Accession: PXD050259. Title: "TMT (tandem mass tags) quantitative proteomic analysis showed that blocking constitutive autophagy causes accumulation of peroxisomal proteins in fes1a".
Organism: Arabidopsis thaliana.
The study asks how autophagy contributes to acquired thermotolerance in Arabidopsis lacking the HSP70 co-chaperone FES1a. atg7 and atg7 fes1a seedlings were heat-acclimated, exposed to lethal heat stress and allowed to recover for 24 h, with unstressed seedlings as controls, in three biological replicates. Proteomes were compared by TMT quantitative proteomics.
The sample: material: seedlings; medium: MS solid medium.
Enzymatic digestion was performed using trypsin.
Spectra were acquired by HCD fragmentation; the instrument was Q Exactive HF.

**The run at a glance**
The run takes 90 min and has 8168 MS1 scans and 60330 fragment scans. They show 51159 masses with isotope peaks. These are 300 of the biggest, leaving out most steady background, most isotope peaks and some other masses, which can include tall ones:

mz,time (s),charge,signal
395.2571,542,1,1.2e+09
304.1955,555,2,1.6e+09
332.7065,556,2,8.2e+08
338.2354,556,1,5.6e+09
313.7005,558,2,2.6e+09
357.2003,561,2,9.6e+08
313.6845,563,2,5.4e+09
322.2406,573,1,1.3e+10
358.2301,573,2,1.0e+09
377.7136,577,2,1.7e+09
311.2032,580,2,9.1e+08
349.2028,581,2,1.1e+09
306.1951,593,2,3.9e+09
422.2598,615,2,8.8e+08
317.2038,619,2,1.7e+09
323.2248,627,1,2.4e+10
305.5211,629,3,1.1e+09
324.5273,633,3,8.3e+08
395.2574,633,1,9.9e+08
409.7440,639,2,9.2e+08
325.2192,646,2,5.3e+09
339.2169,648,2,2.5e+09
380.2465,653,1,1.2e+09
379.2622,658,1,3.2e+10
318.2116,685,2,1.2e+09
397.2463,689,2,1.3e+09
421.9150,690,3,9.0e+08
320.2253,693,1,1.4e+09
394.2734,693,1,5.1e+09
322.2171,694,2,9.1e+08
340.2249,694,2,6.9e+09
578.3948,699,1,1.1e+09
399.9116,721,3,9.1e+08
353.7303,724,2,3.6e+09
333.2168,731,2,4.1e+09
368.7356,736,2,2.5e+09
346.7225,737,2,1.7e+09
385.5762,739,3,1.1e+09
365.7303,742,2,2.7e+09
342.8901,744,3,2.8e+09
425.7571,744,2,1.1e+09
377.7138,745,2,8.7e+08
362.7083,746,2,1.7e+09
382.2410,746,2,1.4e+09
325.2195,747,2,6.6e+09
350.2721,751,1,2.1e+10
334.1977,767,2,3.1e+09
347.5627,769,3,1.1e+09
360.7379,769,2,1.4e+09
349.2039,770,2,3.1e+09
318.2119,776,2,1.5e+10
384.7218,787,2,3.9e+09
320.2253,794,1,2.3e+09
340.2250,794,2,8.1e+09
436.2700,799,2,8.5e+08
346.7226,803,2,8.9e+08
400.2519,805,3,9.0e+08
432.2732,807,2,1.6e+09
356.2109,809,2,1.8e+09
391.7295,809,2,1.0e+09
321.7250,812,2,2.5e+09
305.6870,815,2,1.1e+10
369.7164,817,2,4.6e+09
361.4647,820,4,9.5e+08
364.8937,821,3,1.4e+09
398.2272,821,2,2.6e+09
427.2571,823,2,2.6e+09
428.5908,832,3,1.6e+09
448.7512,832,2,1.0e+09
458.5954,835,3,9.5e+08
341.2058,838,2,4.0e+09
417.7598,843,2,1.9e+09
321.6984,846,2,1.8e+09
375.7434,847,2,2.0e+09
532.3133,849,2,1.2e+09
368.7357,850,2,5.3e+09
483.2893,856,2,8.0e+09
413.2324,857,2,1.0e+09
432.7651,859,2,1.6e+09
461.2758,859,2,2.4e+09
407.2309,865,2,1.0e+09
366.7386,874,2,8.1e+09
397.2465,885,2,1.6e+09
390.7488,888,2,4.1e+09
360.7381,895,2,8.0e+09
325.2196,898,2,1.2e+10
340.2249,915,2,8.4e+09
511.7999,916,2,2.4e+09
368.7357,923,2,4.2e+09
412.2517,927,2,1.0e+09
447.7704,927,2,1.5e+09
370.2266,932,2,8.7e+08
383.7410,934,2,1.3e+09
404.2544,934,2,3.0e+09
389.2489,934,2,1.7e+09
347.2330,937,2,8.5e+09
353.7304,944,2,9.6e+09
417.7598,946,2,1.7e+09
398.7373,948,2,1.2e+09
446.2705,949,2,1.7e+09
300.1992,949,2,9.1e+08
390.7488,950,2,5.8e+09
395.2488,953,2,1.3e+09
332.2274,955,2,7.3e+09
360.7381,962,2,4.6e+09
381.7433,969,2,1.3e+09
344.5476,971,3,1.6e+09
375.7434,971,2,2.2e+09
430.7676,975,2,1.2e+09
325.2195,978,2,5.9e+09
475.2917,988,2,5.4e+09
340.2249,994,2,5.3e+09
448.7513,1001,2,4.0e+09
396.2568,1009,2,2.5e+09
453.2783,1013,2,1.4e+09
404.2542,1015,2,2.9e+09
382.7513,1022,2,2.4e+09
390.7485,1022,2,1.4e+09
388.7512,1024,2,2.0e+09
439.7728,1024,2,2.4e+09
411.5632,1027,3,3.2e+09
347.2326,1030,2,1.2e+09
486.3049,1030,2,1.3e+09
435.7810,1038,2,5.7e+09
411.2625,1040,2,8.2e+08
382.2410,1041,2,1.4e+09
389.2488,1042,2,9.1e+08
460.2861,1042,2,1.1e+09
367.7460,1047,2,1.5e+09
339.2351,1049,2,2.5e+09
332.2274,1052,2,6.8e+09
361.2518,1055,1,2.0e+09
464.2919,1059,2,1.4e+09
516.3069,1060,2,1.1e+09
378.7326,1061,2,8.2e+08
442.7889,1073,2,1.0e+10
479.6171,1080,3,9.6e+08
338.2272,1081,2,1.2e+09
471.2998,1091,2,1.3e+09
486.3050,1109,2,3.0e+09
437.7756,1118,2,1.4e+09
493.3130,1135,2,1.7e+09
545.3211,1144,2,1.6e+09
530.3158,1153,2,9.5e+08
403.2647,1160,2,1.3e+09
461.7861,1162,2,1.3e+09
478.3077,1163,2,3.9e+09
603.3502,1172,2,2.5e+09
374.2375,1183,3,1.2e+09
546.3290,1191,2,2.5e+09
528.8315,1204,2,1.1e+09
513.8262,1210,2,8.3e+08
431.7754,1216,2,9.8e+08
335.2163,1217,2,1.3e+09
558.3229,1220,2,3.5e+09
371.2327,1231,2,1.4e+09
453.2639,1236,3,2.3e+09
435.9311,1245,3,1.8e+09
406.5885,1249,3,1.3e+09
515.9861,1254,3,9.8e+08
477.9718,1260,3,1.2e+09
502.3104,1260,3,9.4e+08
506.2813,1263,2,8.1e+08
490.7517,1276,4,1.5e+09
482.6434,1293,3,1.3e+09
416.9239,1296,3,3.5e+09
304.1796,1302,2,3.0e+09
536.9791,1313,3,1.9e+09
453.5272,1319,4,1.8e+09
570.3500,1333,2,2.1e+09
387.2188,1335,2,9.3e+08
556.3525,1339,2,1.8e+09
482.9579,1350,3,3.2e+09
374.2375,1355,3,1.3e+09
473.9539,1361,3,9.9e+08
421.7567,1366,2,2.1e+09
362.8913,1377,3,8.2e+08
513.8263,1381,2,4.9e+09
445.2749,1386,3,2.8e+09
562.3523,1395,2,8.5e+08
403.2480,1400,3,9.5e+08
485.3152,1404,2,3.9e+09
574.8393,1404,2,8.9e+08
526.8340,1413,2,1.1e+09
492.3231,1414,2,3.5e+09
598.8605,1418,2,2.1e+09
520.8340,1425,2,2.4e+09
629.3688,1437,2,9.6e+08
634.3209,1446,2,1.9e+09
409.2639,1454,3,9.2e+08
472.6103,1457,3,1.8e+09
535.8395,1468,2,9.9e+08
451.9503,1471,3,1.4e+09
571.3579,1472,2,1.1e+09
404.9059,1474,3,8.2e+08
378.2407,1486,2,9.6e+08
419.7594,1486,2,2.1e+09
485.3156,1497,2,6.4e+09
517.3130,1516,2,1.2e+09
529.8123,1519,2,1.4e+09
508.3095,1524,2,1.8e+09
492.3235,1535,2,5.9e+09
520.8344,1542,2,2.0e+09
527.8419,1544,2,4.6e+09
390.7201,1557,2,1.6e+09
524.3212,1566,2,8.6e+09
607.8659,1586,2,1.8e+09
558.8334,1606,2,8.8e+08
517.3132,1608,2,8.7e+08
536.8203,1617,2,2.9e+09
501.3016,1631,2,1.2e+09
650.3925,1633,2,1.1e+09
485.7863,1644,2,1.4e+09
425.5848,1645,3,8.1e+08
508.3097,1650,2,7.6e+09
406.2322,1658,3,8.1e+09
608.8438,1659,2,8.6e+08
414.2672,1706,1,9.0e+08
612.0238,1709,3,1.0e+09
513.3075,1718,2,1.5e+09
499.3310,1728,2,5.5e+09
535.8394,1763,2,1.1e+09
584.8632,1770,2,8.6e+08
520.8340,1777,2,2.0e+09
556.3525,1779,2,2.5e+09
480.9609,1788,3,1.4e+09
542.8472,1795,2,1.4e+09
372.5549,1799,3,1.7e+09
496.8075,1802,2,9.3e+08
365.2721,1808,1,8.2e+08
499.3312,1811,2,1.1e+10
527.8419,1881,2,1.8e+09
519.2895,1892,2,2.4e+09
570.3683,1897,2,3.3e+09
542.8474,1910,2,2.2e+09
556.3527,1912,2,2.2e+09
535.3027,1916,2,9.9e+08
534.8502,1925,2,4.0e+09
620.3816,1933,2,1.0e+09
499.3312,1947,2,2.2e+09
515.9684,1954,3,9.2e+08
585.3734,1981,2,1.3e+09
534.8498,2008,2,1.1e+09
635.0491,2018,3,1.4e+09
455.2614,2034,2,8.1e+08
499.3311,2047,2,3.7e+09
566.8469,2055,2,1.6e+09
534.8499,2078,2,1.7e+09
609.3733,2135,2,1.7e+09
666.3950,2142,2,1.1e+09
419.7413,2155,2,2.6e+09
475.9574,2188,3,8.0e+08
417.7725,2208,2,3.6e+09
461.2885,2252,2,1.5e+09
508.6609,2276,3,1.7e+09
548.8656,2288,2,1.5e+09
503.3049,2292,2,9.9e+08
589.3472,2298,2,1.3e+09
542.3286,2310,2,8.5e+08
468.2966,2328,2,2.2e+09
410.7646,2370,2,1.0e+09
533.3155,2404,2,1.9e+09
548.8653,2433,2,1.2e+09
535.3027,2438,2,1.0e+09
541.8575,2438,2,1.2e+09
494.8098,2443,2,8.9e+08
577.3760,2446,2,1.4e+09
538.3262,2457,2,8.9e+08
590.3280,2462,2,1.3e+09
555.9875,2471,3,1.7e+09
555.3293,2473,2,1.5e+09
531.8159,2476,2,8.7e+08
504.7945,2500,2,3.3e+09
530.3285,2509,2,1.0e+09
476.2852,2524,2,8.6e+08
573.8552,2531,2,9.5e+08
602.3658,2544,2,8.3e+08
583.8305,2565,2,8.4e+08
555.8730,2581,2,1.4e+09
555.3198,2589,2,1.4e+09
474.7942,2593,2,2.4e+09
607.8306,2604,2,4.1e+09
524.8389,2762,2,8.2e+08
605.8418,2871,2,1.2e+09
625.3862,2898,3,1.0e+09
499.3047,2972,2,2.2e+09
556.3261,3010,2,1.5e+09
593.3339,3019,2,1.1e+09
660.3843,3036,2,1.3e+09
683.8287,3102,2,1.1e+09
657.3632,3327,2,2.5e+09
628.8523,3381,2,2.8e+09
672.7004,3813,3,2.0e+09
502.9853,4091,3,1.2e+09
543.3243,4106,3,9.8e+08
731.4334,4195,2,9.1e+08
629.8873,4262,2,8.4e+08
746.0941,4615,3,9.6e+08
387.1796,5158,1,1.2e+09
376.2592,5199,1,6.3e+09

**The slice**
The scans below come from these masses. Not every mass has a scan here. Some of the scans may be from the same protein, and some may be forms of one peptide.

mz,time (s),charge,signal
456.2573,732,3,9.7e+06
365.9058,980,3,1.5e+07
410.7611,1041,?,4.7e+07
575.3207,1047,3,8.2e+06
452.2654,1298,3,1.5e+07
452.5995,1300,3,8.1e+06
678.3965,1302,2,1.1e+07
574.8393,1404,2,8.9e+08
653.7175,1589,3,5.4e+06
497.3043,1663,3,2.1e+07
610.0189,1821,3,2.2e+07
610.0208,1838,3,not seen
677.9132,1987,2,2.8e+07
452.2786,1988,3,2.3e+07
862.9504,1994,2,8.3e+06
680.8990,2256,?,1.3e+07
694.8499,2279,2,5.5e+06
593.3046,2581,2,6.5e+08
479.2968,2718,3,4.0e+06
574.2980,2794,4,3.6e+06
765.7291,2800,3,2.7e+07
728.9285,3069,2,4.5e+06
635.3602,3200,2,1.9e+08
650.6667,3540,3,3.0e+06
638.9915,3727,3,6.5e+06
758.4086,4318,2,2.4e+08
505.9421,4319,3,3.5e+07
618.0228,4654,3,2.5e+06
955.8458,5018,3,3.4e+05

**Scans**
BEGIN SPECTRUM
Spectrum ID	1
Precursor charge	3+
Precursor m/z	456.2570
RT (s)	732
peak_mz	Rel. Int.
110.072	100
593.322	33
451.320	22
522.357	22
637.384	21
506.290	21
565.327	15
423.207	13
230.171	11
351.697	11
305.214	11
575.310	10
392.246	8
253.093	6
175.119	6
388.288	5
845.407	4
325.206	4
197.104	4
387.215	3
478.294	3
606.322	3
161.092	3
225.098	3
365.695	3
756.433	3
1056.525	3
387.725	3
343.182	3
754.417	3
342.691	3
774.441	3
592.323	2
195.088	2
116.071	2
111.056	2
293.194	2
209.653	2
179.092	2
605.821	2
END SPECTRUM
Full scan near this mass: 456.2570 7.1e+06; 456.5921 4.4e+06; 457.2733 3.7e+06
Identified fragments:
m/z 451.320: y1 +K[+304.2071]
m/z 522.357: y2 +A
m/z 637.384: y3 +D
m/z 774.441: y4 +H
m/z 387.725: y4++
m/z 392.246: b1 +[+304.2071]-S
m/z 506.290: b2 +N
m/z 593.322: b3 +S
m/z 365.695: b4++ +H
m/z 845.407: b5 +D
m/z 423.207: b5++
m/z 756.433: y4-H2O
m/z 575.310: b3-H2O
m/z 478.294: a2
m/z 565.327: a3
m/z 197.104: internal SH-CO
m/z 225.098: internal SH
m/z 253.093: internal HD
m/z 110.072: imm. H
m/z 305.214: cleaved tag
Rank 1: [+304.2071]-SNSHDAK[+304.2071], confident
Protein: Auxin efflux carrier component 3 (PIN3, Q9S7Z8)

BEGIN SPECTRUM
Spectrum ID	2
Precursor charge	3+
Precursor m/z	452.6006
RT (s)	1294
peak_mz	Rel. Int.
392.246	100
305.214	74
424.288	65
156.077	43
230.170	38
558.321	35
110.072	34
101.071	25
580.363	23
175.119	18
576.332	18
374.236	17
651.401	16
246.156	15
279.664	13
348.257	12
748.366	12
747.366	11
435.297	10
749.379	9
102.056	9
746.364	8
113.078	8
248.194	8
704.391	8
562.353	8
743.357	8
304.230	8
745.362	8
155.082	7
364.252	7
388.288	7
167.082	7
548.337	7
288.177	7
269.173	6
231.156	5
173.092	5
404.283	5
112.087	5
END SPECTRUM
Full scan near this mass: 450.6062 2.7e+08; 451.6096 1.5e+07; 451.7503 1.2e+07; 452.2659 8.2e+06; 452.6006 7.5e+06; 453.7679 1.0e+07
Identified fragments:
m/z 580.363: y2 +EK[+304.2071]
m/z 651.401: y3 +A
m/z 392.246: b1 +[+304.2071]-S
m/z 576.332: b3 +PS
m/z 704.391: b4 +Q
m/z 562.353: y2-H2O
m/z 558.321: b3-H2O
m/z 364.252: a1
m/z 548.337: a3
m/z 101.071: imm. Q
m/z 102.056: imm. E
m/z 305.214: cleaved tag
Rank 1: [+304.2071]-SPSQAEK[+304.2071] via the M+1 peak, fairly confident
Protein: 16 kDa subunit of oxygen evolving system of photosystem II (At4g21280, A0A178UY46)

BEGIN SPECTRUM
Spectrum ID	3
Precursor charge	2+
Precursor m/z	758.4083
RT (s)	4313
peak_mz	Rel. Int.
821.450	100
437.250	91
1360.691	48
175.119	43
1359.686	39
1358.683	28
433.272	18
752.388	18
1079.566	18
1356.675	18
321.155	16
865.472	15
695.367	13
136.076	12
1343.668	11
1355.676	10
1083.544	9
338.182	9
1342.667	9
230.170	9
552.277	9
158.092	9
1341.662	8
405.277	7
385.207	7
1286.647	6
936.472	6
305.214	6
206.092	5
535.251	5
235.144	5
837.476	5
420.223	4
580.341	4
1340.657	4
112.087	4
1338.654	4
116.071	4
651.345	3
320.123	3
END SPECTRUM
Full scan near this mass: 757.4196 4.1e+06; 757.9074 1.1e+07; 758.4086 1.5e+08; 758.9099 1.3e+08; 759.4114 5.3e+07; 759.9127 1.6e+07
Identified fragments:
m/z 175.119: y1 +R
m/z 338.182: y2 +Y
m/z 437.250: y3 +V
m/z 552.277: y4 +D
m/z 651.345: y5 +V
m/z 821.450: y7 +GL
m/z 936.472: y8 +D
m/z 1083.544: y9 +F
m/z 433.272: b1 +[+304.2071]-Q
m/z 580.341: b2 +F
m/z 695.367: b3 +D
m/z 752.388: b4 +G
m/z 865.472: b5 +L
m/z 1079.566: b7 +VD
m/z 158.092: y1-NH3
m/z 321.155: y2-NH3
m/z 420.223: y3-NH3
m/z 535.251: y4-NH3
m/z 405.277: a1
m/z 837.476: a5
m/z 320.123: internal FDG
m/z 385.207: internal DGLV
m/z 112.087: imm. R-NH3
m/z 136.076: imm. Y
m/z 305.214: cleaved tag
Rank 1: [+304.2071]-QFDGLVDVYR, confident
Protein: ADP,ATP carrier protein 1, mitochondrial (AAC1, P31167)

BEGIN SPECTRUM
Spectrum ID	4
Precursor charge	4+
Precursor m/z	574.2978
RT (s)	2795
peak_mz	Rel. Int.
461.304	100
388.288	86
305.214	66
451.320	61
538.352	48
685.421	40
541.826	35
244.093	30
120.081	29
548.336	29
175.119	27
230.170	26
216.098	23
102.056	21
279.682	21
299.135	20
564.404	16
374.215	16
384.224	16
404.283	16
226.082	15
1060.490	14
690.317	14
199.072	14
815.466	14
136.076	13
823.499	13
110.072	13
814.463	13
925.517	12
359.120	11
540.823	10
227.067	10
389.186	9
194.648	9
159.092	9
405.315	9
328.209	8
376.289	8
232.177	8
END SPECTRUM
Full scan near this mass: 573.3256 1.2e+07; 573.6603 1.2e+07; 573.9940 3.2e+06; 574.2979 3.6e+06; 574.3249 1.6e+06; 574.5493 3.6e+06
Identified fragments:
m/z 175.119: y1 +R
m/z 374.215: y3 +QA
m/z 690.317: y6 +NSD
m/z 404.283: b1 +[+304.2071]-V
m/z 461.304: b2 +G
m/z 823.499: b6
m/z 376.289: a1
m/z 299.135: internal PSGG
m/z 305.214: cleaved tag
Rank 1: [+304.2071]-VGPPPAPSGGLPGTDNSDQAR, fairly confident
Protein: 16 kDa subunit of oxygen evolving system of photosystem II (At4g21280, A0A178UY46)

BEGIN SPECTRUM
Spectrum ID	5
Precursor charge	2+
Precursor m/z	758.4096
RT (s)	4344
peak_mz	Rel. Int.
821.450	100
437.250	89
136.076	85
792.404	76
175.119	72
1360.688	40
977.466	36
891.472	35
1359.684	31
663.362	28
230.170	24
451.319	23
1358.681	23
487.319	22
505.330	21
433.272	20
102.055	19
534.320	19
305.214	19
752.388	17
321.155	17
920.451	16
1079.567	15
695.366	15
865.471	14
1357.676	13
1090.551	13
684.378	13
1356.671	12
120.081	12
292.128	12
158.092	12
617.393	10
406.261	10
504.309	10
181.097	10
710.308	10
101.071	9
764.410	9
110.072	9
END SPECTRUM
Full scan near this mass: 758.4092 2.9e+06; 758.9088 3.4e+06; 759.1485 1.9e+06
The same precursor as scan 3. Shared peaks include scan 3's b1, b3, b4, b5, b7, y1, y3 and y7.
Identified fragments:
m/z 175.119: y1 +R
m/z 437.250: y3 +VY
m/z 821.450: y7
m/z 433.272: b1 +[+304.2071]-Q
m/z 695.366: b3 +FD
m/z 752.388: b4 +G
m/z 865.471: b5 +L
m/z 1079.567: b7 +VD
m/z 158.092: y1-NH3
m/z 321.155: y2-NH3
m/z 101.071: imm. Q
m/z 120.081: imm. F
m/z 136.076: imm. Y
m/z 305.214: cleaved tag
Rank 1: [+304.2071]-QFDGLVDVYR, confident
Protein: ADP,ATP carrier protein 1, mitochondrial (AAC1, P31167)

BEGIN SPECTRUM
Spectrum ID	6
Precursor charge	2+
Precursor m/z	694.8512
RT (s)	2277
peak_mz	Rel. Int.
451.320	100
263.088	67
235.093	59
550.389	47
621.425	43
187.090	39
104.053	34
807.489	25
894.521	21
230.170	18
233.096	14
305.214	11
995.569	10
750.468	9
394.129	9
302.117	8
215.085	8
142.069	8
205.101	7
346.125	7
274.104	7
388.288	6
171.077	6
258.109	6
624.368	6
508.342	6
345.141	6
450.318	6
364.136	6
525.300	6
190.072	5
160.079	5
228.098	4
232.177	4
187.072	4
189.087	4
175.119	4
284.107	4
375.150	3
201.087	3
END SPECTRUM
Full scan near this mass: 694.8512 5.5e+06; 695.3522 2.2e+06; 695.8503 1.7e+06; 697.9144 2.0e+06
Identified fragments:
m/z 451.320: y1 +K[+304.2071]
m/z 550.389: y2 +V
m/z 621.425: y3 +A
m/z 750.468: y4 +E
m/z 807.489: y5 +G
m/z 894.521: y6 +S
m/z 995.569: y7 +T
m/z 263.088: b2 +MM
m/z 394.129: b3 +M
m/z 235.093: a2
m/z 171.077: internal TS-H2O
m/z 187.072: internal GE
m/z 189.087: internal TS
m/z 201.087: internal EA
m/z 205.101: internal MT-CO
m/z 215.085: internal MT-H2O
m/z 233.096: internal MT
m/z 258.109: internal GEA
m/z 274.104: internal SGE
m/z 345.141: internal SGEA
m/z 346.125: internal MMT-H2O
m/z 364.136: internal MMT
m/z 375.150: internal TSGE
m/z 104.053: imm. M
m/z 305.214: cleaved tag
Rank 1: MMMTSGEAVK[+304.2071], confident
Protein: ADP,ATP carrier protein 1, mitochondrial (AAC1, P31167) (or a close relative)

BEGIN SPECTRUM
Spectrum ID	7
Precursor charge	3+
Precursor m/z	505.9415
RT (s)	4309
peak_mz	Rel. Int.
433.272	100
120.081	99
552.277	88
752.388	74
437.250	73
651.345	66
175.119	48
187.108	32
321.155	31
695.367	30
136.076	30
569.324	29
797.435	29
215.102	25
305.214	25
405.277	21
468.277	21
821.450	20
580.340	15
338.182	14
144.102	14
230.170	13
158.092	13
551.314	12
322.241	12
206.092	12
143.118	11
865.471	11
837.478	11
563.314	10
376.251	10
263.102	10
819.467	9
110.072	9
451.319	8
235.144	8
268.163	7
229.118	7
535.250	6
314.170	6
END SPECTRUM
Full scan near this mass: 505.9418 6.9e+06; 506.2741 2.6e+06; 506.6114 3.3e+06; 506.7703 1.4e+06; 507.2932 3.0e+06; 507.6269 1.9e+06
The same neutral mass as scan 3, at another charge and at about the same time. Recurring here: that scan's b4, b5, y1, y2, y3, y4, y5 and y7.
Identified fragments:
m/z 175.119: y1 +R
m/z 338.182: y2 +Y
m/z 437.250: y3 +V
m/z 552.277: y4 +D
m/z 651.345: y5 +V
m/z 821.450: y7 +GL
m/z 433.272: b1 +[+304.2071]-Q
m/z 580.340: b2 +F
m/z 695.367: b3 +D
m/z 752.388: b4 +G
m/z 865.471: b5 +L
m/z 158.092: y1-NH3
m/z 321.155: y2-NH3
m/z 535.250: y4-NH3
m/z 563.314: b2-NH3
m/z 405.277: a1
m/z 837.478: a5
m/z 187.108: internal VD-CO
m/z 215.102: internal VD
m/z 263.102: internal FD
m/z 314.170: internal VDV
m/z 120.081: imm. F
m/z 136.076: imm. Y
m/z 305.214: cleaved tag
Rank 1: [+304.2071]-QFDGLVDVYR, confident
Protein: ADP,ATP carrier protein 1, mitochondrial (AAC1, P31167)

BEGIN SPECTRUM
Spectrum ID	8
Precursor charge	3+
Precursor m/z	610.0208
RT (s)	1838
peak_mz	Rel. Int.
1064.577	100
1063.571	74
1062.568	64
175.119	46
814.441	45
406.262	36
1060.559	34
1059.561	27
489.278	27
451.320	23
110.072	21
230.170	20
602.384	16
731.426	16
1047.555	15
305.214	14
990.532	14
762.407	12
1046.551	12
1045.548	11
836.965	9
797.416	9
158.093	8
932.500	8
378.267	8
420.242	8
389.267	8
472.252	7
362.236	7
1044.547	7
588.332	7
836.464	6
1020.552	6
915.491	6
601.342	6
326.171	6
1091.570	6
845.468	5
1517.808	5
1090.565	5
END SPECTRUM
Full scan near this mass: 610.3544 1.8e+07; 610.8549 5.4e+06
Identified fragments:
m/z 175.119: y1 +R
m/z 389.267: y4++ +IGK[+304.2071]
m/z 158.093: y1-NH3
m/z 305.214: cleaved tag
Rank 1: [+304.2071]-AEVSSGTDIGK[+304.2071]R, tentative or [+304.2071]-RRQMNVHLNSLR, doubtful
Protein: Adenylate kinase 5, chloroplastic (At5g35170, Q8VYL1), if the peptide is right

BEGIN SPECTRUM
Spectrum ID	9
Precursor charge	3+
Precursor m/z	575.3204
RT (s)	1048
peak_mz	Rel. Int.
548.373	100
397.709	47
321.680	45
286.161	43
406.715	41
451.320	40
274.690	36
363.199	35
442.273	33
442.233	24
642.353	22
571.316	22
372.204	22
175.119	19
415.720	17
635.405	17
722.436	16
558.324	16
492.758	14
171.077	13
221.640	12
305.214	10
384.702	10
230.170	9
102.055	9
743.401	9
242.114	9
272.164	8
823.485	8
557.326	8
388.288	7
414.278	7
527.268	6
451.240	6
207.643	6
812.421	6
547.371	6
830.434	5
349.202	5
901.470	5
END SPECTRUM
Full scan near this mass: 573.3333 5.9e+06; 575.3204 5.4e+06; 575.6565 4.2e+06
Identified fragments:
m/z 451.320: y1 +K[+304.2071]
m/z 548.373: y2 +P
m/z 274.690: y2++
m/z 635.405: y3 +S
m/z 722.436: y4 +S
m/z 823.485: y5 +T
m/z 442.273: b1 +[+304.2071]-H
m/z 221.640: b1++
m/z 571.316: b2 +E
m/z 286.161: b2++
m/z 642.353: b3 +A
m/z 321.680: b3++
m/z 743.401: b4 +T
m/z 372.204: b4++
m/z 830.434: b5 +S
m/z 415.720: b5++
m/z 901.470: b6 +A
m/z 451.240: b6++
m/z 363.199: b4-H2O++
m/z 812.421: b5-H2O
m/z 406.715: b5-H2O++
m/z 442.233: b6-H2O++
m/z 492.758: b7-H2O++
m/z 414.278: a1
m/z 102.055: imm. E
m/z 305.214: cleaved tag
Rank 1: [+304.2071]-HEATSATSSPK[+304.2071], confident
Protein: Probable ADP-ribosylation factor GTPase-activating protein AGD8 (AGD8, Q8H100)

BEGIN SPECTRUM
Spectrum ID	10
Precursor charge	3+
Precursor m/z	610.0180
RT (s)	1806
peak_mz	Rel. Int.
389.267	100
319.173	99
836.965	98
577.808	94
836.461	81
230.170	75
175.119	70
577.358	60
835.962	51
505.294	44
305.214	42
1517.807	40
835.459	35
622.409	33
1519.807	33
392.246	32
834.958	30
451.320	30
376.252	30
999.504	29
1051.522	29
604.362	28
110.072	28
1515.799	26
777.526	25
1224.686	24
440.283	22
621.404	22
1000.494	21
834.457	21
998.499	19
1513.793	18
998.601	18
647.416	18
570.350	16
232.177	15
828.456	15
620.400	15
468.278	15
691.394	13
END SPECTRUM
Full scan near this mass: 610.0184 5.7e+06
Identified fragments:
m/z 175.119: y1 +R
m/z 777.526: y4 +IGK[+304.2071]
m/z 389.267: y4++
m/z 1224.686: y9
m/z 376.252: b1 +[+304.2071]-A
m/z 505.294: b2 +E
m/z 604.362: b3 +V
m/z 691.394: b4 +S
m/z 1051.522: b8
m/z 647.416: y3-NH3
m/z 305.214: cleaved tag
Rank 1: [+304.2071]-AEVSSGTDIGK[+304.2071]R, confident
Protein: Adenylate kinase 5, chloroplastic (At5g35170, Q8VYL1)

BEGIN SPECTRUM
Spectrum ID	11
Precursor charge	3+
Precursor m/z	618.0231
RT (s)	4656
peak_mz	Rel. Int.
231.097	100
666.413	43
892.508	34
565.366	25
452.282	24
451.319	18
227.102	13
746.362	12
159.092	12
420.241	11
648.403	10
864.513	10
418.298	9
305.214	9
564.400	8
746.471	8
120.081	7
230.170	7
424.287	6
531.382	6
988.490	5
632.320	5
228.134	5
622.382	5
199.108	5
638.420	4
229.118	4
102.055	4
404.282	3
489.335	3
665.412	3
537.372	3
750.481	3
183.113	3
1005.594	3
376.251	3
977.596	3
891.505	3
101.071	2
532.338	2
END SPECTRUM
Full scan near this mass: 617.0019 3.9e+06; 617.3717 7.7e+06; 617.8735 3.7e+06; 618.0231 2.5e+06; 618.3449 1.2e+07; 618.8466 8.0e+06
Identified fragments:
m/z 451.319: y1 +K[+304.2071]
m/z 564.400: y2 +L
m/z 750.481: y3 +W
m/z 420.241: b1 +[+304.2071]-D
m/z 632.320: b3 +PD
m/z 746.362: b4 +N
m/z 988.490: b6 +LE
m/z 102.055: imm. E
m/z 159.092: imm. W
m/z 305.214: cleaved tag
Rank 1: [+304.2071]-DPDNLELWLK[+304.2071] via the M+1 peak, confident
Protein: Oxaloacetate tautomerase FAHD1, mitochondrial (FAHD1, Q93ZE5)

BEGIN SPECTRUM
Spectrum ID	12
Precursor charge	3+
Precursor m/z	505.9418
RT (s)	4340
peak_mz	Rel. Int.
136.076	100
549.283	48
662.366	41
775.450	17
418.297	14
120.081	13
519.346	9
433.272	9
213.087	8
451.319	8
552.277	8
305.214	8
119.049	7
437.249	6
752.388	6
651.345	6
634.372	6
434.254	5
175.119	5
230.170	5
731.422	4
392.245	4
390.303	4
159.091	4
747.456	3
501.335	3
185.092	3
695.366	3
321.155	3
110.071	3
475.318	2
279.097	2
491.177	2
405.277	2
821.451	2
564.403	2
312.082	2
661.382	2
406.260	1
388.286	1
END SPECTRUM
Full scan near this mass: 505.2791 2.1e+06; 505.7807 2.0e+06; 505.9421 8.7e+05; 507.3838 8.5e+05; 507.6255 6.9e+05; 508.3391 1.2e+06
The same precursor as scan 7. Shared peaks include that scan's b1, b3, b4, y1, y3, y4, y5 and y7.
Identified fragments:
m/z 175.119: y1 +R
m/z 437.249: y3 +VY
m/z 552.277: y4 +D
m/z 651.345: y5 +V
m/z 821.451: y7 +GL
m/z 433.272: b1 +[+304.2071]-Q
m/z 695.366: b3 +FD
m/z 752.388: b4 +G
m/z 321.155: y2-NH3
m/z 405.277: a1
m/z 120.081: imm. F
m/z 136.076: imm. Y
m/z 305.214: cleaved tag
Rank 1: [+304.2071]-QFDGLVDVYR, confident
Protein: ADP,ATP carrier protein 1, mitochondrial (AAC1, P31167)

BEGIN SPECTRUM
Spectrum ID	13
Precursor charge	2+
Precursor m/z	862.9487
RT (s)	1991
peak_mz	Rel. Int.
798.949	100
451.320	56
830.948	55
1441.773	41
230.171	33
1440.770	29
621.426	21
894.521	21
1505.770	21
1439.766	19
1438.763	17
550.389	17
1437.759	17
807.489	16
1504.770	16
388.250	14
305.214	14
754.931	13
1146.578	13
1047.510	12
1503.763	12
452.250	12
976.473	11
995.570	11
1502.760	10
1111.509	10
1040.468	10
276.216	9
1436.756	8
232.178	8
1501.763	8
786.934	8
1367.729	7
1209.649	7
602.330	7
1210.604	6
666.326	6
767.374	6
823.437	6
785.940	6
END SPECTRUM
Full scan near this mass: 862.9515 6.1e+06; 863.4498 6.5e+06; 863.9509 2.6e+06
Relative to scan 6, the neutral mass is about 336.20 Da heavier. Shared peaks include that scan's y1, y2, y3, y5, y6 and y7.
Identified fragments:
m/z 451.320: y1 +K[+304.2071]
m/z 550.389: y2 +V
m/z 621.426: y3 +A
m/z 807.489: y5 +GE
m/z 894.521: y6 +S
m/z 995.570: y7 +T
m/z 452.250: b1 +[+304.2071]-M[+15.9949]
m/z 1209.649: y9-CH4SO
m/z 666.326: b3-CH4SO
m/z 767.374: b4-CH4SO
m/z 1040.468: b7-CH4SO
m/z 1111.509: b8-CH4SO
m/z 830.948: p-CH4SO++
m/z 305.214: cleaved tag
Rank 1: [+304.2071]-M[+15.9949]MM[+15.9949]TSGEAVK[+304.2071], tentative or [+304.2071]-M[+15.9949]M[+15.9949]MTSGEAVK[+304.2071], tentative
Protein: ADP,ATP carrier protein 1, mitochondrial (AAC1, P31167) (or a close relative)

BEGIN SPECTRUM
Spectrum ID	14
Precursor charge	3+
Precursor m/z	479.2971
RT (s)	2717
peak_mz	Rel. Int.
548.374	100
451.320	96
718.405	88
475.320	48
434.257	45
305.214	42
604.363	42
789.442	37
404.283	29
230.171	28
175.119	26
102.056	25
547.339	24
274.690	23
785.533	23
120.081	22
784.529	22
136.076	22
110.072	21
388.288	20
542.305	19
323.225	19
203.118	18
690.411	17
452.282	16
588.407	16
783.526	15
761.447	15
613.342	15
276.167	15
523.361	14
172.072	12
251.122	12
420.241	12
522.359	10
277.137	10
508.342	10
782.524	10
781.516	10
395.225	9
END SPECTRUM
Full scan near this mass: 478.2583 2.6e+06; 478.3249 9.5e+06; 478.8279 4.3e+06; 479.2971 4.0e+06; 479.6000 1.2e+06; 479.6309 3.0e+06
Identified fragments:
m/z 451.320: y1 +K[+304.2071]
m/z 548.374: y2 +P
m/z 274.690: y2++
m/z 434.257: b1 +[+304.2071]-E
m/z 547.339: b2 +L
m/z 604.363: b3 +G
m/z 718.405: b4 +N
m/z 789.442: b5 +A
m/z 690.411: a4
m/z 761.447: a5
m/z 172.072: internal GN
m/z 102.056: imm. E
m/z 305.214: cleaved tag
Rank 1: [+304.2071]-ELGNAVPK[+304.2071], confident
Protein: Oxaloacetate tautomerase FAHD1, mitochondrial (FAHD1, Q93ZE5)

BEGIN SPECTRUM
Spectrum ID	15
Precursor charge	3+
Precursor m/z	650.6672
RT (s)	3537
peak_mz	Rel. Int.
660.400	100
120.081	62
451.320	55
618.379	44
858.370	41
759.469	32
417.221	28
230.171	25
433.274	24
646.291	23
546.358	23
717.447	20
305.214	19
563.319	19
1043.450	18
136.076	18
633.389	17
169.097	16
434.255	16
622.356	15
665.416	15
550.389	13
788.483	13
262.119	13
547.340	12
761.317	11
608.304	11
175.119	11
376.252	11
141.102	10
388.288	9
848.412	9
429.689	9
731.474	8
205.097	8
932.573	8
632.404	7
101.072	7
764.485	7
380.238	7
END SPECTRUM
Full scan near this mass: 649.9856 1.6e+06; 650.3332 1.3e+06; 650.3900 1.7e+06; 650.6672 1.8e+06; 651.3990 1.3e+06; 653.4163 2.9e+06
Identified fragments:
m/z 175.119: y1 +R
m/z 417.221: y4 +QGG
m/z 646.291: y6 +ND
m/z 761.317: y7 +D
m/z 858.370: y8 +P
m/z 429.689: y8++
m/z 1043.450: y11 +GGA
m/z 376.252: b1 +[+304.2071]-A
m/z 433.274: b2 +G
m/z 546.358: b3 +L
m/z 660.400: b4 +N
m/z 759.469: b5 +V
m/z 632.404: a4
m/z 731.474: a5
m/z 141.102: internal AP-CO
m/z 169.097: internal AP
m/z 205.097: internal FG
m/z 262.119: internal FGG
m/z 101.072: imm. Q
m/z 120.081: imm. F
m/z 305.214: cleaved tag
Rank 1: [+304.2071]-AGLNVFGGAPDNDQGGR via the M+1 peak, confident
Protein: Auxin efflux carrier component 3 (PIN3, Q9S7Z8)

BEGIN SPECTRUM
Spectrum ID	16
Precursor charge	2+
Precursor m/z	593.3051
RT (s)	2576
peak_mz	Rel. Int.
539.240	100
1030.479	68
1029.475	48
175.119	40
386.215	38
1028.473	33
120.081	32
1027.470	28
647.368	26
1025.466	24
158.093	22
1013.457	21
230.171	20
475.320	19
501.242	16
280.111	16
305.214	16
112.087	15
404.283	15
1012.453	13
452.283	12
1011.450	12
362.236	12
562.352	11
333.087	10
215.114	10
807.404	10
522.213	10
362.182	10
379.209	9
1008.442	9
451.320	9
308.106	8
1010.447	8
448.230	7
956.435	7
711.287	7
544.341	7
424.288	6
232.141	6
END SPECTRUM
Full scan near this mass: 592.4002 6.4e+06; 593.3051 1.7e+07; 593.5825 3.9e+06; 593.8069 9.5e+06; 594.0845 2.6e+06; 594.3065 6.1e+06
Identified fragments:
m/z 175.119: y1 +R
m/z 232.141: y2 +G
m/z 379.209: y3 +F
m/z 539.240: y4 +C[+57.0215]
m/z 711.287: y6 +GD
m/z 362.236: b1 +[+304.2071]-G
m/z 475.320: b2 +I
m/z 647.368: b4 +GD
m/z 807.404: b5 +C[+57.0215]
m/z 158.093: y1-NH3
m/z 215.114: y2-NH3
m/z 362.182: y3-NH3
m/z 522.213: y4-NH3
m/z 333.087: internal GDC[+57.0215]
m/z 112.087: imm. R-NH3
m/z 120.081: imm. F
m/z 305.214: cleaved tag
Rank 1: [+304.2071]-GIGDC[+57.0215]FGR, confident
Protein: ADP,ATP carrier protein 1, mitochondrial (AAC1, P31167)

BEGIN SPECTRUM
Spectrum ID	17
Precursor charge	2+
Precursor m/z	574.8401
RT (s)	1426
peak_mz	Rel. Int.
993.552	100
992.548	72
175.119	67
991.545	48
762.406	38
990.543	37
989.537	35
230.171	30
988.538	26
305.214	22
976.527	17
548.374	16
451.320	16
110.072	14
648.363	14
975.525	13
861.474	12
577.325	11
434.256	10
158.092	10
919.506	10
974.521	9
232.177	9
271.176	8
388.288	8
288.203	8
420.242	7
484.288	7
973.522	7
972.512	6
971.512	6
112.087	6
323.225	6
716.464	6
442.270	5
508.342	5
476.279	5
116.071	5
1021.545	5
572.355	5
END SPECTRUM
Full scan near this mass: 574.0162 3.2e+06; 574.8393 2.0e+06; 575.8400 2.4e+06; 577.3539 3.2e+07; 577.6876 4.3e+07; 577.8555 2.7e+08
Identified fragments:
m/z 175.119: y1 +R
m/z 288.203: y2 +I
m/z 572.355: y5 +ANV
m/z 476.279: b2 +[+304.2071]-GN
m/z 577.325: b3 +T
m/z 648.363: b4 +A
m/z 762.406: b5 +N
m/z 861.474: b6 +V
m/z 158.092: y1-NH3
m/z 271.176: y2-NH3
m/z 484.288: y4-NH3
m/z 112.087: imm. R-NH3
m/z 305.214: cleaved tag
Rank 1: [+304.2071]-GNTANVIR, confident
Protein: ADP,ATP carrier protein 1, mitochondrial (AAC1, P31167) (or a close relative)

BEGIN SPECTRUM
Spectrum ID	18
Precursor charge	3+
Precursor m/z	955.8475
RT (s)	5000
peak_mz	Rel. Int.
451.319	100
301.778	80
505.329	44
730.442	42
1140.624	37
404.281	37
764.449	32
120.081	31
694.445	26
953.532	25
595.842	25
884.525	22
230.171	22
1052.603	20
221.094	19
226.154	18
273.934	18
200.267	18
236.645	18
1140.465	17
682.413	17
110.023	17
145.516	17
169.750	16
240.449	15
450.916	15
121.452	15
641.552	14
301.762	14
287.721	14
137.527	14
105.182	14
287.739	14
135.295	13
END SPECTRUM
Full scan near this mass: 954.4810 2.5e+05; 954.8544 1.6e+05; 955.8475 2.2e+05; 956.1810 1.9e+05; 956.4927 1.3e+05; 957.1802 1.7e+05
Identified fragments: nothing assigned
Rank 1: no peptide assigned

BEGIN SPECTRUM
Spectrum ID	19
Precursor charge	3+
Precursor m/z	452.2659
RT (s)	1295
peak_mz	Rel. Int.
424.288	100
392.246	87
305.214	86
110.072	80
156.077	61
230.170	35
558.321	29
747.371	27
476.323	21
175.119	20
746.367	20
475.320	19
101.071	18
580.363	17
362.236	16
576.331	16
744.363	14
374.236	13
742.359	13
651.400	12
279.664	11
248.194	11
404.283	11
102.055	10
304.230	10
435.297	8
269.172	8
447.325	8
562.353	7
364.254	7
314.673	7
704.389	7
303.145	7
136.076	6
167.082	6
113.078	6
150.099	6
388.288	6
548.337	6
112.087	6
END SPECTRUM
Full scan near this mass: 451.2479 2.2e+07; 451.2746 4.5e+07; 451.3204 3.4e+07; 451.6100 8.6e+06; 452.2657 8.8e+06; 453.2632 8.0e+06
Identified fragments:
m/z 580.363: y2 +EK[+304.2071]
m/z 651.400: y3 +A
m/z 392.246: b1 +[+304.2071]-S
m/z 576.331: b3 +PS
m/z 704.389: b4 +Q
m/z 562.353: y2-H2O
m/z 558.321: b3-H2O
m/z 364.254: a1
m/z 548.337: a3
m/z 101.071: imm. Q
m/z 102.055: imm. E
m/z 305.214: cleaved tag
Rank 1: [+304.2071]-SPSQAEK[+304.2071], leaning
Protein: 16 kDa subunit of oxygen evolving system of photosystem II (At4g21280, A0A178UY46), if the peptide is right

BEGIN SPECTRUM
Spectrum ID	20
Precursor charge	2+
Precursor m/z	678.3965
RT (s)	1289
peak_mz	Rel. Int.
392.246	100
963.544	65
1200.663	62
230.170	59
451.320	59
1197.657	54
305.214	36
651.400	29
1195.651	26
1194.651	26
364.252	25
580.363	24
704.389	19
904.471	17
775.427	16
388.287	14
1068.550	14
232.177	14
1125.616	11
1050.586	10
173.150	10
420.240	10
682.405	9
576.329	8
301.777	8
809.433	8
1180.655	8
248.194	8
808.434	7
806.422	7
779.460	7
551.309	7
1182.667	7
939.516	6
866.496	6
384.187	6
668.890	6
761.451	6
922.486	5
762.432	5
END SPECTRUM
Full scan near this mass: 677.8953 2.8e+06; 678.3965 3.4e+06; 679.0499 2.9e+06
Identified fragments:
m/z 451.320: y1 +K[+304.2071]
m/z 580.363: y2 +E
m/z 651.400: y3 +A
m/z 779.460: y4 +Q
m/z 866.496: y5 +S
m/z 963.544: y6 +P
m/z 392.246: b1 +[+304.2071]-S
m/z 576.329: b3 +PS
m/z 704.389: b4 +Q
m/z 775.427: b5 +A
m/z 904.471: b6 +E
m/z 761.451: y4-H2O
m/z 762.432: y4-NH3
m/z 364.252: a1
m/z 668.890: p-H2O++
m/z 384.187: internal PSQA
m/z 305.214: cleaved tag
Rank 1: [+304.2071]-SPSQAEK[+304.2071] via the M+1 peak, confident
Protein: 16 kDa subunit of oxygen evolving system of photosystem II (At4g21280, A0A178UY46)

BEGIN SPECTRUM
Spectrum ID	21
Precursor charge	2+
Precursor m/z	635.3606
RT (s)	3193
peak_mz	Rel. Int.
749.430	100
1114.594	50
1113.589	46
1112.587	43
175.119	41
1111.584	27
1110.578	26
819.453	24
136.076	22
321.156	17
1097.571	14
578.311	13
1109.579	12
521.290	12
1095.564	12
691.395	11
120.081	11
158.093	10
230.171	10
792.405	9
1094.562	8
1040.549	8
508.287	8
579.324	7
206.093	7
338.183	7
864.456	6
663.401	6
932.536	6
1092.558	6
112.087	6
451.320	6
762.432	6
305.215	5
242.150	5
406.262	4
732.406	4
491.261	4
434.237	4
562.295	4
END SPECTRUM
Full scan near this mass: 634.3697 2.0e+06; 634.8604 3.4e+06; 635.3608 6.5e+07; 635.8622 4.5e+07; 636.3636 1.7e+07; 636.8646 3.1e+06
Identified fragments:
m/z 175.119: y1 +R
m/z 338.183: y2 +Y
m/z 508.287: y4 +GL
m/z 579.324: y5 +A
m/z 749.430: y7 +GI
m/z 864.456: y8 +D
m/z 406.262: b1 +[+304.2071]-T
m/z 521.290: b2 +D
m/z 578.311: b3 +G
m/z 691.395: b4 +I
m/z 762.432: b5 +A
m/z 819.453: b6 +G
m/z 932.536: b7 +L
m/z 158.093: y1-NH3
m/z 321.156: y2-NH3
m/z 434.237: y3-NH3
m/z 491.261: y4-NH3
m/z 562.295: y5-NH3
m/z 732.406: y7-NH3
m/z 663.401: a4
m/z 242.150: internal GIA
m/z 112.087: imm. R-NH3
m/z 136.076: imm. Y
m/z 305.215: cleaved tag
Rank 1: [+304.2071]-TDGIAGLYR, confident
Protein: ADP,ATP carrier protein 1, mitochondrial (AAC1, P31167)

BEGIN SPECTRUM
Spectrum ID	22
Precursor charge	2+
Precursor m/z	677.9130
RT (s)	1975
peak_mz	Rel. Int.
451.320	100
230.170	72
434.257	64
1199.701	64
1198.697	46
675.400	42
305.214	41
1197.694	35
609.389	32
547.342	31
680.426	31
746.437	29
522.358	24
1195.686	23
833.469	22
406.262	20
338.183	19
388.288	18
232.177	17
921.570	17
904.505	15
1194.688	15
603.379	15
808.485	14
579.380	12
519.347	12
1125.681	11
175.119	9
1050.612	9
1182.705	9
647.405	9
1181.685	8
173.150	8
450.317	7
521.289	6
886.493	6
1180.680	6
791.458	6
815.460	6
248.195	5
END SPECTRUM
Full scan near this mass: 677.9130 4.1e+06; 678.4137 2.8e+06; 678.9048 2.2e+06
Identified fragments:
m/z 451.320: y1 +K[+304.2071]
m/z 522.358: y2 +A
m/z 609.389: y3 +S
m/z 680.426: y4 +A
m/z 808.485: y5 +Q
m/z 921.570: y6 +L
m/z 434.257: b1 +[+304.2071]-E
m/z 547.342: b2 +L
m/z 675.400: b3 +Q
m/z 746.437: b4 +A
m/z 833.469: b5 +S
m/z 904.505: b6 +A
m/z 791.458: y5-NH3
m/z 815.460: b5-H2O
m/z 886.493: b6-H2O
m/z 406.262: a1
m/z 519.347: a2
m/z 647.405: a3
m/z 305.214: cleaved tag
Rank 1: [+304.2071]-ELQASAK[+304.2071], confident
Protein: Oxaloacetate tautomerase FAHD1, mitochondrial (FAHD1, Q93ZE5)

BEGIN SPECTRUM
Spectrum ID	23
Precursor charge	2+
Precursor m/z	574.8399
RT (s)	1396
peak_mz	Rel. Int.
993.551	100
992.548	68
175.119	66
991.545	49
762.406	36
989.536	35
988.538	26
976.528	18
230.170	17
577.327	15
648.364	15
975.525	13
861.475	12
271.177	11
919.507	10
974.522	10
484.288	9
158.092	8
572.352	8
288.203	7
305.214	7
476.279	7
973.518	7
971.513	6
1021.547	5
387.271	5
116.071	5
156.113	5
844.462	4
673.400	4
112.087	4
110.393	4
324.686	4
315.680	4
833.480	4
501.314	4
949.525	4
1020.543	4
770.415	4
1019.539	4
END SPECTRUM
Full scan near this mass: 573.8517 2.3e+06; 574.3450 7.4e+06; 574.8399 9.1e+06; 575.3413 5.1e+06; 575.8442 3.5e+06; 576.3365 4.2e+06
Same precursor as scan 17. Recurring here: that scan's b2, b3, b4, b5, b6, y1, y2 and y5.
Identified fragments:
m/z 175.119: y1 +R
m/z 288.203: y2 +I
m/z 387.271: y3 +V
m/z 501.314: y4 +N
m/z 572.352: y5 +A
m/z 673.400: y6 +T
m/z 476.279: b2 +[+304.2071]-GN
m/z 577.327: b3 +T
m/z 648.364: b4 +A
m/z 762.406: b5 +N
m/z 861.475: b6 +V
m/z 158.092: y1-NH3
m/z 271.177: y2-NH3
m/z 484.288: y4-NH3
m/z 770.415: y7-NH3
m/z 833.480: a6
m/z 112.087: imm. R-NH3
m/z 305.214: cleaved tag
Rank 1: [+304.2071]-GNTANVIR, confident
Protein: ADP,ATP carrier protein 1, mitochondrial (AAC1, P31167) (or a close relative)

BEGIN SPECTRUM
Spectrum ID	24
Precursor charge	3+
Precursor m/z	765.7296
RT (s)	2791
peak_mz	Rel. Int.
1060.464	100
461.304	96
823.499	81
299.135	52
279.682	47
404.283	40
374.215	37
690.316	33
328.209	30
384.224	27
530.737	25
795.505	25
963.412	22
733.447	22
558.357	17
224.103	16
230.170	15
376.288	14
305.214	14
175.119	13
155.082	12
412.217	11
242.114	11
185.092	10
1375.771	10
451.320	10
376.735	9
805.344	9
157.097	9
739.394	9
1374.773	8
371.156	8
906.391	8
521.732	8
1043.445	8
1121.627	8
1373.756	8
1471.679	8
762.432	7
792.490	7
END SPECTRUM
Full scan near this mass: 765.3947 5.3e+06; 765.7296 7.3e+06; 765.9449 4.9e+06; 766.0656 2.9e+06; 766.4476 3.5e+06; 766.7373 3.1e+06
Identified fragments:
m/z 175.119: y1 +R
m/z 374.215: y3 +QA
m/z 690.316: y6 +NSD
m/z 805.344: y7 +D
m/z 906.391: y8 +T
m/z 963.412: y9 +G
m/z 1060.464: y10 +P
m/z 530.737: y10++
m/z 1471.679: y15
m/z 404.283: b1 +[+304.2071]-V
m/z 461.304: b2 +G
m/z 558.357: b3 +P
m/z 823.499: b6 +PPA
m/z 1121.627: b10
m/z 1043.445: y10-NH3
m/z 521.732: y10-H2O++
m/z 376.288: a1
m/z 795.505: a6
m/z 155.082: internal GP
m/z 157.097: internal PS-CO
m/z 185.092: internal PS
m/z 224.103: internal PSG-H2O
m/z 242.114: internal PSG
m/z 299.135: internal PSGG
m/z 371.156: internal PGTD
m/z 412.217: internal PSGGL
m/z 305.214: cleaved tag
Rank 1: [+304.2071]-VGPPPAPSGGLPGTDNSDQAR via the M+1 peak, confident
Protein: 16 kDa subunit of oxygen evolving system of photosystem II (At4g21280, A0A178UY46)

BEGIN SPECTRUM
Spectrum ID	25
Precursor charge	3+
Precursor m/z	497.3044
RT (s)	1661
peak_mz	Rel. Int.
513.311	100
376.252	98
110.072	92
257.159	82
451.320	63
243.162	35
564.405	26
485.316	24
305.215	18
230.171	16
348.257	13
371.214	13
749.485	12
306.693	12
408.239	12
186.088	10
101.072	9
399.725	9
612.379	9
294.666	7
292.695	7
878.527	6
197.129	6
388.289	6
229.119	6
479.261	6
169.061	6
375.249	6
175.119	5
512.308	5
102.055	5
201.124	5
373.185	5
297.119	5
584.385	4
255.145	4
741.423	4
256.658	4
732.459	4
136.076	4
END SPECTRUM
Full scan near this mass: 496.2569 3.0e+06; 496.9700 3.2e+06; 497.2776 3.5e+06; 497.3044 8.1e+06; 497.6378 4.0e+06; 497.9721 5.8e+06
Identified fragments:
m/z 451.320: y1 +K[+304.2071]
m/z 564.405: y2 +L
m/z 749.485: y4 +GQ
m/z 375.249: y4++
m/z 878.527: y5 +E
m/z 376.252: b1 +[+304.2071]-A
m/z 513.311: b2 +H
m/z 257.159: b2++
m/z 612.379: b3 +V
m/z 306.693: b3++
m/z 741.423: b4 +E
m/z 371.214: b4++
m/z 399.725: b5++ +G
m/z 732.459: y4-NH3
m/z 348.257: a1
m/z 485.316: a2
m/z 584.385: a3
m/z 186.088: internal GQ
m/z 201.124: internal VE-CO
m/z 229.119: internal VE
m/z 101.072: imm. Q
m/z 102.055: imm. E
m/z 110.072: imm. H
m/z 305.215: cleaved tag
Rank 1: [+304.2071]-AHVEGQLK[+304.2071], confident
Protein: Uncharacterized protein At5g48960; K19E20.8 (K19E20.8, Q8W4J4)

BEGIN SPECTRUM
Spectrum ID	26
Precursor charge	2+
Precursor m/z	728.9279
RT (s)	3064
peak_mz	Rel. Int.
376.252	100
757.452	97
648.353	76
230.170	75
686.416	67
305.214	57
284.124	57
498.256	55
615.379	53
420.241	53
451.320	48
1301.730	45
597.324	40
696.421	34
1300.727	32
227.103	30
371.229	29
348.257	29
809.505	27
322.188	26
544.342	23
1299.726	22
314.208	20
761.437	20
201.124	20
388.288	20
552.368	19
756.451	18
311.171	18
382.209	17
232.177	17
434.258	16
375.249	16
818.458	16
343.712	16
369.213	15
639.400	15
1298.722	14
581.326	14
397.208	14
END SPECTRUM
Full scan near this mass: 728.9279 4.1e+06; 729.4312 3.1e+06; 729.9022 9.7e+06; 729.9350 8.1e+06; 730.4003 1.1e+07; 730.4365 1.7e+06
Identified fragments:
m/z 451.320: y1 +K[+304.2071]
m/z 552.368: y2 +T
m/z 639.400: y3 +S
m/z 696.421: y4 +G
m/z 809.505: y5 +L
m/z 420.241: b1 +[+304.2071]-D
m/z 648.353: b3 +LD
m/z 761.437: b4 +L
m/z 818.458: b5 +G
m/z 305.214: cleaved tag
Rank 1: [+304.2071]-DLDLGSTK[+304.2071], confident
Protein: Berberine bridge enzyme-like 22 (FAD-OXR, Q9SUC6)

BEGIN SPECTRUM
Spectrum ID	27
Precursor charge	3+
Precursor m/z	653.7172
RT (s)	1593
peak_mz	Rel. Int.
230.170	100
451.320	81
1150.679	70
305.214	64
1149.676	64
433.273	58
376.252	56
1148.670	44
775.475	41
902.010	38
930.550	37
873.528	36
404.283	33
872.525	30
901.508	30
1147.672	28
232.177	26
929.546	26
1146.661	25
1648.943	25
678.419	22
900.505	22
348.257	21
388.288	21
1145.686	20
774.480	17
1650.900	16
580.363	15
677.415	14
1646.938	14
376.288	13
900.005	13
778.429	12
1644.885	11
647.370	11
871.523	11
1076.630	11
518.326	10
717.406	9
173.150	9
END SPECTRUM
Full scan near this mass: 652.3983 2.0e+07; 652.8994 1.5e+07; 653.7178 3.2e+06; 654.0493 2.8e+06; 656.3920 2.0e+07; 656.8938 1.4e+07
Identified fragments:
m/z 451.320: y1 +K[+304.2071]
m/z 580.363: y2 +E
m/z 778.429: y8++
m/z 404.283: b1 +[+304.2071]-V
m/z 518.326: b2 +N
m/z 647.370: b3 +E
m/z 376.288: a1
m/z 305.214: cleaved tag
Rank 1: [+304.2071]-VNEENGK[+304.2071]EK[+304.2071], leaning
Protein: Adenylate kinase 5, chloroplastic (At5g35170, Q8VYL1), if the peptide is right

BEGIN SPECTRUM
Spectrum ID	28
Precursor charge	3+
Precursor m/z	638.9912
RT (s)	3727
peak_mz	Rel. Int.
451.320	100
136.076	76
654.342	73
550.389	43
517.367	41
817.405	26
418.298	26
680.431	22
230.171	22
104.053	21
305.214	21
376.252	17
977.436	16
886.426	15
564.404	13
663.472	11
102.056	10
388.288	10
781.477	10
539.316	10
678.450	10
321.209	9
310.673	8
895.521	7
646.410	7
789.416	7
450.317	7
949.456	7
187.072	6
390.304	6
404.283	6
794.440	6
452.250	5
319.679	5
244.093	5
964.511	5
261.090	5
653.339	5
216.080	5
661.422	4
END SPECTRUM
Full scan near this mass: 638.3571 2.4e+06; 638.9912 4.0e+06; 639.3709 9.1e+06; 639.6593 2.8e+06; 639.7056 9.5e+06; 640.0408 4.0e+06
Identified fragments:
m/z 451.320: y1 +K[+304.2071]
m/z 564.404: y2 +L
m/z 678.450: y3 +N
m/z 376.252: b1 +[+304.2071]-A
m/z 539.316: b2 +Y
m/z 654.342: b3 +D
m/z 817.405: b4 +Y
m/z 977.436: b5 +C[+57.0215]
m/z 661.422: y3-NH3
m/z 244.093: internal EN
m/z 261.090: internal ME
m/z 102.056: imm. E
m/z 104.053: imm. M
m/z 136.076: imm. Y
m/z 305.214: cleaved tag
Rank 1: [+304.2071]-AYDYC[+57.0215]MENLK[+304.2071], confident
Protein: Uncharacterized protein At5g48960; K19E20.8 (K19E20.8, Q8W4J4)

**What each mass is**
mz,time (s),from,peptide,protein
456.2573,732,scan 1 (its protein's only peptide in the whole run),[+304.2071]-SNSHDAK[+304.2071],PIN3 (rests on one peptide)
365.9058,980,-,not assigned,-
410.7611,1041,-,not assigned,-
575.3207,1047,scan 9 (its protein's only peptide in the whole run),[+304.2071]-HEATSATSSPK[+304.2071],AGD8 (rests on one peptide)
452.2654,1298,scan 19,[+304.2071]-SPSQAEK[+304.2071] (uncertain),"16 kDa subunit of oxygen evolving system of photosystem II (A0A178UY46), if the peptide is right"
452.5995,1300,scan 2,[+304.2071]-SPSQAEK[+304.2071] via the M+1 peak,16 kDa subunit of oxygen evolving system of photosystem II (A0A178UY46)
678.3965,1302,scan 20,[+304.2071]-SPSQAEK[+304.2071] via the M+1 peak,16 kDa subunit of oxygen evolving system of photosystem II (A0A178UY46)
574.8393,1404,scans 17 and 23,[+304.2071]-GNTANVIR,AAC1 (or a close relative)
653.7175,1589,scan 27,[+304.2071]-VNEENGK[+304.2071]EK[+304.2071] (uncertain),"At5g35170, if the peptide is right"
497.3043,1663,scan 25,[+304.2071]-AHVEGQLK[+304.2071],K19E20.8
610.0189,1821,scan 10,[+304.2071]-AEVSSGTDIGK[+304.2071]R,At5g35170
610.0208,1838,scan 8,[+304.2071]-AEVSSGTDIGK[+304.2071]R (uncertain),"At5g35170, if the peptide is right"
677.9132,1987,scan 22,[+304.2071]-ELQASAK[+304.2071],FAHD1
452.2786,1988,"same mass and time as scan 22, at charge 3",[+304.2071]-ELQASAK[+304.2071],FAHD1
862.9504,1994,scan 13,[+304.2071]-M[+15.9949]MM[+15.9949]TSGEAVK[+304.2071] (site uncertain),AAC1 (or a close relative)
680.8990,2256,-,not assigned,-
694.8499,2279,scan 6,MMMTSGEAVK[+304.2071],AAC1 (or a close relative)
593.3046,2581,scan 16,[+304.2071]-GIGDC[+57.0215]FGR,AAC1
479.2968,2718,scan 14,[+304.2071]-ELGNAVPK[+304.2071],FAHD1
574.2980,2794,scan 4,[+304.2071]-VGPPPAPSGGLPGTDNSDQAR,16 kDa subunit of oxygen evolving system of photosystem II (A0A178UY46)
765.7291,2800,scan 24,[+304.2071]-VGPPPAPSGGLPGTDNSDQAR via the M+1 peak,16 kDa subunit of oxygen evolving system of photosystem II (A0A178UY46)
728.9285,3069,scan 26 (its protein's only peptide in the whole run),[+304.2071]-DLDLGSTK[+304.2071],FAD-OXR (rests on one peptide)
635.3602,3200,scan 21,[+304.2071]-TDGIAGLYR,AAC1
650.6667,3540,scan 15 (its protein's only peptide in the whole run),[+304.2071]-AGLNVFGGAPDNDQGGR via the M+1 peak,PIN3 (rests on one peptide)
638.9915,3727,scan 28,[+304.2071]-AYDYC[+57.0215]MENLK[+304.2071],K19E20.8
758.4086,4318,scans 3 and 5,[+304.2071]-QFDGLVDVYR,AAC1
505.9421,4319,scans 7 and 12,[+304.2071]-QFDGLVDVYR,AAC1
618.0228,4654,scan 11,[+304.2071]-DPDNLELWLK[+304.2071] via the M+1 peak,FAHD1
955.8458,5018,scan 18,not assigned,-

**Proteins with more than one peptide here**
- Scans 1 and 15: 2 peptides of Auxin efflux carrier component 3 (PIN3, Q9S7Z8). These scans cover residues 348-354 and 372-388 of its 640 residues.
- Scans 2, 4, 20 and 24: 2 peptides of 16 kDa subunit of oxygen evolving system of photosystem II (At4g21280, A0A178UY46). These scans cover residues 82-102 and 200-206 of its 223 residues. Scan 19 may belong here too.
- Scans 3, 5, 6, 7, 12, 13, 16, 17, 21 and 23: 5 peptides of ADP,ATP carrier protein 1, mitochondrial (AAC1, P31167). These scans cover residues 126-133, 146-153, 228-237, 242-250 and 314-323 of its 381 residues. 2 of the peptides could also come from a close relative.
- Scans 11, 14 and 22: 3 peptides of Oxaloacetate tautomerase FAHD1, mitochondrial (FAHD1, Q93ZE5). These scans cover residues 29-36, 103-109 and 138-147 of its 223 residues.
- Scans 25 and 28: 2 peptides of Uncharacterized protein At5g48960; K19E20.8 (K19E20.8, Q8W4J4). These scans cover residues 199-208 and 328-335 of its 642 residues.